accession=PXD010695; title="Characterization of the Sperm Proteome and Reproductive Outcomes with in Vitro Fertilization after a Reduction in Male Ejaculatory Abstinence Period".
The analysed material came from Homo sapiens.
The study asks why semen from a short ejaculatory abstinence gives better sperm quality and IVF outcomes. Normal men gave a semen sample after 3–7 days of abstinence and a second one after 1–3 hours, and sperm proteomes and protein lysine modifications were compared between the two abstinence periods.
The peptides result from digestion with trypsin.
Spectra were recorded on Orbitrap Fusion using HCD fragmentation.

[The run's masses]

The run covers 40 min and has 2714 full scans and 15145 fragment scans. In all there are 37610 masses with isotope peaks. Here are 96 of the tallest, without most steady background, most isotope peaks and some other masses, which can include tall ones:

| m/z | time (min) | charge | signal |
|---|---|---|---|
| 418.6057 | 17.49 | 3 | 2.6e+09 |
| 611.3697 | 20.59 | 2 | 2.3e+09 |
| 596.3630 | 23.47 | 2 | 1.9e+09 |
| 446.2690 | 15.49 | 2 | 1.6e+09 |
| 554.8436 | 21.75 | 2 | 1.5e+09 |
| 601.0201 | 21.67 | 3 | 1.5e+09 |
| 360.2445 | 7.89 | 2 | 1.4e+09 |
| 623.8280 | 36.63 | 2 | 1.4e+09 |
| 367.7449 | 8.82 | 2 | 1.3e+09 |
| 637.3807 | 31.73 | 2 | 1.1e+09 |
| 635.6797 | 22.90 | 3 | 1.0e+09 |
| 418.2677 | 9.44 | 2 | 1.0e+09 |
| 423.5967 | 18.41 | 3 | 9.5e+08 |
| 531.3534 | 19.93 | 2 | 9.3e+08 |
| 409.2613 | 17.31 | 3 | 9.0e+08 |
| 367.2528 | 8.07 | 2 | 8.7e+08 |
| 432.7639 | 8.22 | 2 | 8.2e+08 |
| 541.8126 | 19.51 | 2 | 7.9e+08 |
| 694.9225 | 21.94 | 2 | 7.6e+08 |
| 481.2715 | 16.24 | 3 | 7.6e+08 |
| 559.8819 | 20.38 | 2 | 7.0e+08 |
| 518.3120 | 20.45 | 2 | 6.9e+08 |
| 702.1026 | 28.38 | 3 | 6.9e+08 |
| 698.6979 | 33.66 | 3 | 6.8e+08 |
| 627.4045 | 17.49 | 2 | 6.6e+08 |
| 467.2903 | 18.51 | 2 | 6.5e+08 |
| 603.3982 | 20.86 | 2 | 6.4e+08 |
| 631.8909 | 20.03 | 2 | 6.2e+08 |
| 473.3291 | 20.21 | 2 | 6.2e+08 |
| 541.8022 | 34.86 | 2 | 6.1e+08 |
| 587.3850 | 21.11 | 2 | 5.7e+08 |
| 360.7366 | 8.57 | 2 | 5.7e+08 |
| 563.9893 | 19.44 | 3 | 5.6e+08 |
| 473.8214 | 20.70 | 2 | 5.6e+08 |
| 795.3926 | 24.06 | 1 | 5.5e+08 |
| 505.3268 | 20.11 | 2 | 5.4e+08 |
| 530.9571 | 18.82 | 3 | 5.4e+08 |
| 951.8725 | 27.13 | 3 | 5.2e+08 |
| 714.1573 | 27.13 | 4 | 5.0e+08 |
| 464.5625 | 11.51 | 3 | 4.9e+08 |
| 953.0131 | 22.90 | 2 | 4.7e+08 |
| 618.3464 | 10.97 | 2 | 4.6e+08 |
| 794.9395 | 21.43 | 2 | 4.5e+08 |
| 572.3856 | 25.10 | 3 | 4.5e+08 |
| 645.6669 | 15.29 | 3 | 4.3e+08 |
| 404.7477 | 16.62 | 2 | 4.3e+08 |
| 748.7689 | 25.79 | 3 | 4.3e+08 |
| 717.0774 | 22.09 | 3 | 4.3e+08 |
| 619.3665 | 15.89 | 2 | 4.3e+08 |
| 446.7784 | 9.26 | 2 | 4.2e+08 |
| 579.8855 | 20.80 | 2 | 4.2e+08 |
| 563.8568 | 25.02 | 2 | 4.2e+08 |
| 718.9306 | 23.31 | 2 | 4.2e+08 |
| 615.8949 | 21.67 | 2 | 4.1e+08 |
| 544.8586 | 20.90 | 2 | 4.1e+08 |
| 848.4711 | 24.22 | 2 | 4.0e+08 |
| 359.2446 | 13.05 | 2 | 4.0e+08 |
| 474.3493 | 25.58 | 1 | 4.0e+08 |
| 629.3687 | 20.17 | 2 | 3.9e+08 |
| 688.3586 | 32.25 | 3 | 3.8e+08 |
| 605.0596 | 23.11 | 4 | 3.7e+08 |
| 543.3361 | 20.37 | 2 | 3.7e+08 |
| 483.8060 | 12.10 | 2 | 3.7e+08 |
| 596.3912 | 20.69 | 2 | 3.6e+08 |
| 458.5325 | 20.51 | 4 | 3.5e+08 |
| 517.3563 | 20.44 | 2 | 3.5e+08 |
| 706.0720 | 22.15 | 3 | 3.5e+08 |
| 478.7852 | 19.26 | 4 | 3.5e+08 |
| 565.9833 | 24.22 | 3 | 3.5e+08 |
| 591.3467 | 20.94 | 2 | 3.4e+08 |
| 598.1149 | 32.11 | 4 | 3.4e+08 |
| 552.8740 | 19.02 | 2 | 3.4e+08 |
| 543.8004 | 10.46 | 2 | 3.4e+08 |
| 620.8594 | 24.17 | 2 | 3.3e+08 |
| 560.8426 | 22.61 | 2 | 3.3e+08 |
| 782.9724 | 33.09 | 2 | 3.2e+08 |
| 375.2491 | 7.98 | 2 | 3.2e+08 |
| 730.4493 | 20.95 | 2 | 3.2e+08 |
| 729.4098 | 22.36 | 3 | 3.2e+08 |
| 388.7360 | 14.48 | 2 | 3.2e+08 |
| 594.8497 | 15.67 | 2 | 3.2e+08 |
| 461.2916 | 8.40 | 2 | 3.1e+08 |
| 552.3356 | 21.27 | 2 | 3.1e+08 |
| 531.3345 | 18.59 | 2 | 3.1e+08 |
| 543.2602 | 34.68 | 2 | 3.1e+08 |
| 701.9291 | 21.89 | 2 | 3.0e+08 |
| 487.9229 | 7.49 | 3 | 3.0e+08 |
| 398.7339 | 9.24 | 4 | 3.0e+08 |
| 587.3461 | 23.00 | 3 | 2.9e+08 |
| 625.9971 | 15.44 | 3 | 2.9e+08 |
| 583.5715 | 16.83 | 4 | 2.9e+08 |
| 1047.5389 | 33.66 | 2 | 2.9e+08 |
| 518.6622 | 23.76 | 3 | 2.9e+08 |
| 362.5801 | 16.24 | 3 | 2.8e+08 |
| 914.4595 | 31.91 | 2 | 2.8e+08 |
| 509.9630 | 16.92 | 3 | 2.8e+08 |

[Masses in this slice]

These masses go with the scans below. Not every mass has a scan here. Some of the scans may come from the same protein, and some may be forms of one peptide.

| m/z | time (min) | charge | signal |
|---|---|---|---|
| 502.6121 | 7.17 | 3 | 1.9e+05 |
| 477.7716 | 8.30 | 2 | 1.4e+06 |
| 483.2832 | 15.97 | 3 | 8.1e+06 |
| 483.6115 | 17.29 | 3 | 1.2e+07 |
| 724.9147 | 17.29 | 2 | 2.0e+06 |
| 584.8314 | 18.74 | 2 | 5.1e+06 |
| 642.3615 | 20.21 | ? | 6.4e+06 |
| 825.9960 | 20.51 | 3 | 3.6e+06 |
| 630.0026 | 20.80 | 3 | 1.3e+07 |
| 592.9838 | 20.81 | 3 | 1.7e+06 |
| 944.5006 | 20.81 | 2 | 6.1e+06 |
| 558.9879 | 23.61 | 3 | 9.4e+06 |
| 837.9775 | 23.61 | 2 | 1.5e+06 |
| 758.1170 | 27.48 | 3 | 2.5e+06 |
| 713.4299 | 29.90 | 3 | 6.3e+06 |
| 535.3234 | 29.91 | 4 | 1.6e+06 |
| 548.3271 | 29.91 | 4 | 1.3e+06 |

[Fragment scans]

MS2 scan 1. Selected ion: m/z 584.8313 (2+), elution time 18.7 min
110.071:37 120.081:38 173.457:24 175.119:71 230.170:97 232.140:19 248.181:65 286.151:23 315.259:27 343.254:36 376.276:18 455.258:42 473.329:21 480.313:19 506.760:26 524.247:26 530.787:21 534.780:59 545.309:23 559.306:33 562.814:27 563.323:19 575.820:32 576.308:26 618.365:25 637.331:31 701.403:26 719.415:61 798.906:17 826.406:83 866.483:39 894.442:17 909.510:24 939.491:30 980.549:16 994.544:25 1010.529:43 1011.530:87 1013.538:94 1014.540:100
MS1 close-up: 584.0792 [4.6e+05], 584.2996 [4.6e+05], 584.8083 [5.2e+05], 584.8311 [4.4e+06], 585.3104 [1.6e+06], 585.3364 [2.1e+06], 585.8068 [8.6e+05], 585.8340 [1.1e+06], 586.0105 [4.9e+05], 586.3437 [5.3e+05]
Ions assigned:
175.119 → y_1
826.406 → y_7
343.254 → b_1
618.365 → b_4
719.415 → b_5
866.483 → b_6
994.544 → b_7
286.151 → y_2-NH3
701.403 → b_5-H2O
315.259 → a_1
575.820 → prec-H2O++
120.081 → imm(F)
230.170 → intact tag
Proposed peptides:
  [+229.1629]-ISTSTFQR [99%]
Protein: Coiled-coil domain-containing protein 180 (CCDC180, Q9P1Z9)

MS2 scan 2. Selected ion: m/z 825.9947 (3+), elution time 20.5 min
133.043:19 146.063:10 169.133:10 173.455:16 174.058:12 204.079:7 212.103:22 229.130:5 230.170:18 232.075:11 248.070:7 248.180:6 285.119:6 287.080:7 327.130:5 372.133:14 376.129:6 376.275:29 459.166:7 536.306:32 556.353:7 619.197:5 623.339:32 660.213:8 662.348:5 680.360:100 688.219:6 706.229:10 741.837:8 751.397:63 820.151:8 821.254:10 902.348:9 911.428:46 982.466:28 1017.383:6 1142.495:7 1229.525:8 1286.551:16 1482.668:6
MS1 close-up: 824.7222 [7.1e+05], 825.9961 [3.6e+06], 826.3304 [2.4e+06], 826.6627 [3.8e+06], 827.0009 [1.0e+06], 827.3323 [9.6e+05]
Ions assigned:
376.275 → y_1
536.306 → y_2
623.339 → y_3
680.360 → y_4
751.397 → y_5
911.428 → y_6
982.466 → y_7
1142.495 → y_8
1229.525 → y_9
1286.551 → y_10
1482.668 → y_12
741.837 → y_12++
174.058 → b_1
660.213 → b_5
662.348 → y_4-H2O
146.063 → a_1
204.079 → int. C[+57.0215]A-CO
212.103 → int. PN
232.075 → int. C[+57.0215]A
248.070 → int. C[+57.0215]S
327.130 → int. DPN
372.133 → int. PNC[+57.0215]
376.129 → int. GSC[+57.0215]A
459.166 → int. PNC[+57.0215]S
619.197 → int. PNC[+57.0215]SC[+57.0215]
706.229 → int. PNC[+57.0215]SC[+57.0215]S
133.043 → imm(C(cam))
230.170 → intact tag
Proposed peptides:
  [+42.0106]-MDPNC[+57.0215]SC[+57.0215]SPVGSC[+57.0215]AC[+57.0215]AGSC[+57.0215]K[+229.1629] [99%]
Protein: Metallothionein-1X (MT1X, P80297)

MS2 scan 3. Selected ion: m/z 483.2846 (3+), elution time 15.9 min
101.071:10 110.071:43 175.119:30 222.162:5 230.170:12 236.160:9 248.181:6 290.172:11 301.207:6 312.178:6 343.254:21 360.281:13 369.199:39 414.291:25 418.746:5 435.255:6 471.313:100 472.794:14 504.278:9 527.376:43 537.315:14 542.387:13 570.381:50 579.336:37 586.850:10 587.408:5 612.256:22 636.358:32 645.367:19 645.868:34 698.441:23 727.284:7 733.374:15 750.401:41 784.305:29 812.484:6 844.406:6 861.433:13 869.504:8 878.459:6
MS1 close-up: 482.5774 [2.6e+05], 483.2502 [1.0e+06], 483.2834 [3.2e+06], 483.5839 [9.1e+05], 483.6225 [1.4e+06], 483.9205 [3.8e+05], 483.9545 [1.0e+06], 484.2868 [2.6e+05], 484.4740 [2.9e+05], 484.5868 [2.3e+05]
Ions assigned:
175.119 → y_1
312.178 → y_2
369.199 → y_3
579.336 → y_5
290.172 → y_5++
636.358 → y_6
750.401 → y_7
878.459 → y_8
343.254 → b_1
471.313 → b_2
570.381 → b_3
698.441 → b_4
812.484 → b_5
869.504 → b_6
733.374 → y_7-NH3
861.433 → y_8-NH3
542.387 → a_3
101.071 → imm(Q)
110.071 → imm(H)
230.170 → intact tag
Proposed peptides:
  [+229.1629]-LQVQNGPIGHR [99%]
Protein: Synaptojanin-2-binding protein (SYNJ2BP, P57105)

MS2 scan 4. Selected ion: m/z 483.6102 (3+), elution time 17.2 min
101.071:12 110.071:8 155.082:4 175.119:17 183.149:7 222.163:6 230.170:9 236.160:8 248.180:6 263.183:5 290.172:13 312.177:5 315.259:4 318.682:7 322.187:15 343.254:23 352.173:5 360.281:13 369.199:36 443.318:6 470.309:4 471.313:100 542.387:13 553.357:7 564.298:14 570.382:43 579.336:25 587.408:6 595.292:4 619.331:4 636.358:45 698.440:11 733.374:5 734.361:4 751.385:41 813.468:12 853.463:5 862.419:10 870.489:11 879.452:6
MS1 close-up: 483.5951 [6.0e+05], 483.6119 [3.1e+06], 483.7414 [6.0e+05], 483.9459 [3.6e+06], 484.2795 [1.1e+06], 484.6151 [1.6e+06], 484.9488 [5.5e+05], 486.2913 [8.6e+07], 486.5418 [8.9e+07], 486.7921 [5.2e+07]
Against scan 3, the neutral mass is about 0.98 Da heavier. Recurring here: scan 3's b_3, b_4, y_1, y_2, y_3, y_5, y_5++ and y_6. Moved by the same mass: scan 3's b_5 to 813.468, b_6 to 870.489, y_7 to 751.385, y_8 to 879.452.
Ions assigned:
175.119 → y_1
312.177 → y_2
369.199 → y_3
579.336 → y_5
290.172 → y_5++
636.358 → y_6
318.682 → y_6++
751.385 → y_7
879.452 → y_8
343.254 → b_1
471.313 → b_2
570.382 → b_3
698.440 → b_4
813.468 → b_5
870.489 → b_6
352.173 → y_3-NH3
619.331 → y_6-NH3
734.361 → y_7-NH3
862.419 → y_8-NH3
553.357 → b_3-NH3
853.463 → b_6-NH3
315.259 → a_1
443.318 → a_2
542.387 → a_3
155.082 → int. GP
101.071 → imm(Q)
110.071 → imm(H)
230.170 → intact tag
Proposed peptides:
  [+229.1629]-LQVQN[+0.9840]GPIGHR [99%]
Protein: Synaptojanin-2-binding protein (SYNJ2BP, P57105)

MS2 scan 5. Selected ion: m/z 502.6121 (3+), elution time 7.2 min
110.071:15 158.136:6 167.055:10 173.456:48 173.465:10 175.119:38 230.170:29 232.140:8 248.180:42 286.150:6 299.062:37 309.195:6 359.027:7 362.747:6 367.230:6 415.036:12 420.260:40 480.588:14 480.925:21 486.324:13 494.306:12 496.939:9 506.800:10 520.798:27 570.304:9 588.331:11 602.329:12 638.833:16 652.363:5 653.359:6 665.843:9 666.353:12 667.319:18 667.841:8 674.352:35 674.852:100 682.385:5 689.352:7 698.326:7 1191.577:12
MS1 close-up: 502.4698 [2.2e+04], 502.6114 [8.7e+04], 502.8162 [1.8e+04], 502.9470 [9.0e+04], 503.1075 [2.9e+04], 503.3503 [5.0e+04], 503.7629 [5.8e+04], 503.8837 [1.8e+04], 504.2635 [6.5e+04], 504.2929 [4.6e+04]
Ions assigned:
175.119 → y_1
667.319 → y_5
570.304 → y_7++
367.230 → b_1
362.747 → b_2++
420.260 → b_3++
520.798 → b_5++
602.329 → b_6++
666.353 → b_7++
286.150 → y_2-NH3
496.939 → prec-NH3+++
110.071 → imm(H)
230.170 → intact tag
Proposed peptides:
  [+229.1629]-HK[+229.1629]DSNYQR [99%]
Protein: Superkiller complex protein 3 (SKIC3, Q6PGP7)

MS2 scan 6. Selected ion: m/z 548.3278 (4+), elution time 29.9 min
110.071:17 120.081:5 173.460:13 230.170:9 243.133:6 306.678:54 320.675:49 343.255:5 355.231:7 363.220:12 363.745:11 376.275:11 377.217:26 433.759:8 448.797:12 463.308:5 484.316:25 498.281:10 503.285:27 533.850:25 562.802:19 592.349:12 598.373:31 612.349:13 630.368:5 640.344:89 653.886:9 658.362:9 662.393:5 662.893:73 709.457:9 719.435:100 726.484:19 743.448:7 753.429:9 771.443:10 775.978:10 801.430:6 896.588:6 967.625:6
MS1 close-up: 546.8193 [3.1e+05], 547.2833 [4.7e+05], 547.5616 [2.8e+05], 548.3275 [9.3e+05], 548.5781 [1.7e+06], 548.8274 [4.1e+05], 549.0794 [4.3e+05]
Ions assigned:
726.484 → y_4
363.745 → y_4++
896.588 → y_6
448.797 → y_6++
967.625 → y_7
484.316 → y_7++
533.850 → y_8++
598.373 → y_9++
662.893 → y_10++
719.435 → y_11++
775.978 → y_12++
343.255 → b_1
503.285 → b_2
640.344 → b_3
320.675 → b_3++
753.429 → b_4
377.217 → b_4++
433.759 → b_5++
498.281 → b_6++
562.802 → b_7++
709.457 → y_4-NH3
355.231 → y_4-NH3++
653.886 → y_10-H2O++
612.349 → a_3
243.133 → int. LE
110.071 → imm(H)
230.170 → intact tag
Proposed peptides:
  [+229.1629]-LC[+57.0215]HILEEVAGLPPK[+229.1629]R [99%]
Protein: Lamin tail domain-containing protein 2 (LMNTD2, Q8IXW0)

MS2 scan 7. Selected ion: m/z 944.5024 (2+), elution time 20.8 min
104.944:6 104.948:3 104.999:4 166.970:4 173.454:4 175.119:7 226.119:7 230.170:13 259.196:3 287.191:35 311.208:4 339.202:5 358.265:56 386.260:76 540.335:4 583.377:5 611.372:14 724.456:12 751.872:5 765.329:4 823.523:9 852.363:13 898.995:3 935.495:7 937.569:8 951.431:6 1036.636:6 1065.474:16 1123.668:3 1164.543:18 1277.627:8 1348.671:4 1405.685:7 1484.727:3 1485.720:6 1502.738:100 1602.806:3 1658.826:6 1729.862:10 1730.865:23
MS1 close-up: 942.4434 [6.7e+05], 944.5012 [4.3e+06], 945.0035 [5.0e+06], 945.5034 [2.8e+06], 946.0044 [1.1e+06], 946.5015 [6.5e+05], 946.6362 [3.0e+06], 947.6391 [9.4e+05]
Ions assigned:
175.119 → y_1
765.329 → y_6
852.363 → y_7
951.431 → y_8
1065.474 → y_9
1164.543 → y_10
1277.627 → y_11
1348.671 → y_12
1405.685 → y_13
1502.738 → y_14
751.872 → y_14++
287.191 → b_1
386.260 → b_2
540.335 → b_4
611.372 → b_5
724.456 → b_6
823.523 → b_7
937.569 → b_8
1036.636 → b_9
1123.668 → b_10
1484.727 → y_14-H2O
1485.720 → y_14-NH3
259.196 → a_1
358.265 → a_2
583.377 → a_5
935.495 → prec-H2O++
226.119 → int. PGA
339.202 → int. PGAI
230.170 → intact tag
Proposed peptides:
  [+229.1629]-GVPGAIVNVSSQC[+57.0215]SQR [99%]
Protein: L-xylulose reductase (DCXR, Q7Z4W1)

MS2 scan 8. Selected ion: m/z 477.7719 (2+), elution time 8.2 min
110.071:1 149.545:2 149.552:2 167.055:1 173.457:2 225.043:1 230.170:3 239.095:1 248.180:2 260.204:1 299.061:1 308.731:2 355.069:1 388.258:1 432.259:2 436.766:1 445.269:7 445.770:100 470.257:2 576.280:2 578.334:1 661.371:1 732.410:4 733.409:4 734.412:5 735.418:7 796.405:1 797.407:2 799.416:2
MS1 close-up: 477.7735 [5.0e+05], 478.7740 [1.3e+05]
Ions assigned: no assignments
Proposed peptides: no reliable match

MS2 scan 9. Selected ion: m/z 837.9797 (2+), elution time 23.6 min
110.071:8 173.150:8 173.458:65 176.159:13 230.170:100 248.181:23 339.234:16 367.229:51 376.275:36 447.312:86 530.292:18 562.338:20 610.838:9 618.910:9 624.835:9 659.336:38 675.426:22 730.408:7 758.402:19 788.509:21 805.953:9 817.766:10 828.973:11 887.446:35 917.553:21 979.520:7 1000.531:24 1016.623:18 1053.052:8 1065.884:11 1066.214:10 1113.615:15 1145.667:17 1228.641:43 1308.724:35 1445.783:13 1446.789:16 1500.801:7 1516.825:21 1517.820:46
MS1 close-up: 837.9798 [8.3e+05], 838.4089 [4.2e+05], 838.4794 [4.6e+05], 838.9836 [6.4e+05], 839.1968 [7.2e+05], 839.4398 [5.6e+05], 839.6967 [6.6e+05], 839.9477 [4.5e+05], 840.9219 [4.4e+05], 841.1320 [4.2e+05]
Ions assigned:
376.275 → y_1
447.312 → y_2
562.338 → y_3
675.426 → y_4
788.509 → y_5
917.553 → y_6
1016.623 → y_7
1145.667 → y_8
1308.724 → y_9
367.229 → b_1
530.292 → b_2
659.336 → b_3
758.402 → b_4
887.446 → b_5
1000.531 → b_6
1113.615 → b_7
1228.641 → b_8
339.234 → a_1
730.408 → a_4
828.973 → prec-H2O++
110.071 → imm(H)
230.170 → intact tag
Proposed peptides:
  [+229.1629]-HYEVEILDAK[+229.1629] [99%]
Protein: Very-long-chain enoyl-CoA reductase (TECR, Q9NZ01)

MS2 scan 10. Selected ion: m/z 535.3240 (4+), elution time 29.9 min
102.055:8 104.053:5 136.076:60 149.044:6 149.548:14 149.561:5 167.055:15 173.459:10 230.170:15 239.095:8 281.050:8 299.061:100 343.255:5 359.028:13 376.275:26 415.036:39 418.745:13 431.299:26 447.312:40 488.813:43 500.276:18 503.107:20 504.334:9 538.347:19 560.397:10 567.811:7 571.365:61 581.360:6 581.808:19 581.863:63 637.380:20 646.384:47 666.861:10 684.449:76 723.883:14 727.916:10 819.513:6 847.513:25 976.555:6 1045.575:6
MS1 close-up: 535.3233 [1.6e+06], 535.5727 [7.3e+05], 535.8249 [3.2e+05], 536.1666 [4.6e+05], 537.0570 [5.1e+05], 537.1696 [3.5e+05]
Ions assigned:
376.275 → y_1
504.334 → y_2
431.299 → y_3++
488.813 → y_4++
538.347 → y_5++
581.863 → y_6++
646.384 → y_7++
727.916 → y_8++
343.255 → b_1
571.365 → b_3
684.449 → b_4
847.513 → b_5
976.555 → b_6
637.380 → y_7-H2O++
1045.575 → b_7-H2O
819.513 → a_5
102.055 → imm(E)
136.076 → imm(Y)
230.170 → intact tag
Proposed peptides:
  [+229.1629]-LLDLYESVDK[+229.1629]QK[+229.1629] [99%]
Protein: Superkiller complex protein 3 (SKIC3, Q6PGP7)

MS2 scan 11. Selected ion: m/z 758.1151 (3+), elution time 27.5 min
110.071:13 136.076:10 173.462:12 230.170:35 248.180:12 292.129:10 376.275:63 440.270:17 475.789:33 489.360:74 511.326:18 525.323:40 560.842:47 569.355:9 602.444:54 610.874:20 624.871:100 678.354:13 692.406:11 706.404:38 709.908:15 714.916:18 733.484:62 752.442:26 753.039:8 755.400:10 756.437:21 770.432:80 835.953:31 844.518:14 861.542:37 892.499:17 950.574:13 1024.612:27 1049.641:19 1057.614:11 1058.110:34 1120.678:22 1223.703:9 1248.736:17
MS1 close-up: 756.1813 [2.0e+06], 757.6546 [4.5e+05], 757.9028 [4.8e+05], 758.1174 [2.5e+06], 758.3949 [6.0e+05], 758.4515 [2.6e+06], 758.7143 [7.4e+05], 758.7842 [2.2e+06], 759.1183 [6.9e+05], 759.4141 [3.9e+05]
Ions assigned:
376.275 → y_1
489.360 → y_2
602.444 → y_3
733.484 → y_4
861.542 → y_5
1024.612 → y_6
1223.703 → y_8
440.270 → b_3++
950.574 → b_4
475.789 → b_4++
1049.641 → b_5
525.323 → b_5++
1120.678 → b_6
560.842 → b_6++
1248.736 → b_7
624.871 → b_7++
706.404 → b_8++
770.432 → b_9++
835.953 → b_10++
892.499 → b_11++
844.518 → y_5-NH3
752.442 → prec-NH3+++
292.129 → int. QY
136.076 → imm(Y)
230.170 → intact tag
Proposed peptides:
  [+229.1629]-YK[+229.1629]EAVAQYQMIIK[+229.1629] [99%]
Protein: Superkiller complex protein 3 (SKIC3, Q6PGP7)

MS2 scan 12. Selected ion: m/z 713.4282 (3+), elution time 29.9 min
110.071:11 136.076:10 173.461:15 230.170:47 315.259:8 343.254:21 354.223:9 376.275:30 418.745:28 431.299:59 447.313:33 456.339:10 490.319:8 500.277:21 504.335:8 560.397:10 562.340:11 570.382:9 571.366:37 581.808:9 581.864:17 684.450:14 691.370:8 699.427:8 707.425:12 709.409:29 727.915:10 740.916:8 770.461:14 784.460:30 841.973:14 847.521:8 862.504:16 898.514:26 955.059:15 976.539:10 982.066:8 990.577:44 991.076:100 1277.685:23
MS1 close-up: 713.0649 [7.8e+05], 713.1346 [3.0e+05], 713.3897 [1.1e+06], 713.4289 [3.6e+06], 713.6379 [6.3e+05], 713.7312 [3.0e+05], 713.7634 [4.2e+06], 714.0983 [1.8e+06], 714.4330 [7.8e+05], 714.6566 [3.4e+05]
The same neutral mass as scan 10, in a different charge state and at about the same time. Recurring here: scan 10's b_3, b_4, b_5, y_1, y_2, y_3++, y_6++ and y_8++.
Ions assigned:
376.275 → y_1
504.335 → y_2
431.299 → y_3++
581.864 → y_6++
727.915 → y_8++
784.460 → y_9++
841.973 → y_10++
898.514 → y_11++
343.254 → b_1
456.339 → b_2
571.366 → b_3
684.450 → b_4
847.521 → b_5
1277.685 → b_9
315.259 → a_1
707.425 → prec-H2O+++
136.076 → imm(Y)
230.170 → intact tag
Proposed peptides:
  [+229.1629]-LLDLYESVDK[+229.1629]QK[+229.1629] [99%]
Protein: Superkiller complex protein 3 (SKIC3, Q6PGP7)

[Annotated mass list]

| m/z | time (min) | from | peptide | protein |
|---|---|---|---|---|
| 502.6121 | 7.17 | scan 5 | [+229.1629]-HK[+229.1629]DSNYQR | SKIC3 |
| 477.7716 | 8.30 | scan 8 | unlabelled | - |
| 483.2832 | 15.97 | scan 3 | [+229.1629]-LQVQNGPIGHR | SYNJ2BP |
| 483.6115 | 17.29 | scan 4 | [+229.1629]-LQVQN[+0.9840]GPIGHR | SYNJ2BP |
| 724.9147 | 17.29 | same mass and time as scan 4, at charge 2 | [+229.1629]-LQVQN[+0.9840]GPIGHR | SYNJ2BP |
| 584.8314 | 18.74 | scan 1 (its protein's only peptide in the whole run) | [+229.1629]-ISTSTFQR | CCDC180 (rests on one peptide) |
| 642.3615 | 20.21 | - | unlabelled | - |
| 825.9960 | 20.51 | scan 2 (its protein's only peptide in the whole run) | [+42.0106]-MDPNC[+57.0215]SC[+57.0215]SPVGSC[+57.0215]AC[+57.0215]AGSC[+57.0215]K[+229.1629] | MT1X (rests on one peptide) |
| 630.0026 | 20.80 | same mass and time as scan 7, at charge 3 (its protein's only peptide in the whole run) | [+229.1629]-GVPGAIVNVSSQC[+57.0215]SQR | DCXR (rests on one peptide) |
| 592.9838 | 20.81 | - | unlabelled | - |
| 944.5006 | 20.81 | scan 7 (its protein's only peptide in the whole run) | [+229.1629]-GVPGAIVNVSSQC[+57.0215]SQR | DCXR (rests on one peptide) |
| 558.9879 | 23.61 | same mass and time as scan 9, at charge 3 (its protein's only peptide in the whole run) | [+229.1629]-HYEVEILDAK[+229.1629] | TECR (rests on one peptide) |
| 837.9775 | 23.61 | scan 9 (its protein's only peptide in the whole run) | [+229.1629]-HYEVEILDAK[+229.1629] | TECR (rests on one peptide) |
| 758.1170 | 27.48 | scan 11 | [+229.1629]-YK[+229.1629]EAVAQYQMIIK[+229.1629] | SKIC3 |
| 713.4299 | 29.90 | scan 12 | [+229.1629]-LLDLYESVDK[+229.1629]QK[+229.1629] | SKIC3 |
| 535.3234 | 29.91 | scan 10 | [+229.1629]-LLDLYESVDK[+229.1629]QK[+229.1629] | SKIC3 |
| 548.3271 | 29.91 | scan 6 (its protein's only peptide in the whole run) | [+229.1629]-LC[+57.0215]HILEEVAGLPPK[+229.1629]R | LMNTD2 (rests on one peptide) |

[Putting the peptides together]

- Scans 5, 10, 11 and 12: 3 peptides of Superkiller complex protein 3 (SKIC3, Q6PGP7). These scans cover residues 103-114, 648-660 and 1154-1161 of its 1564 residues.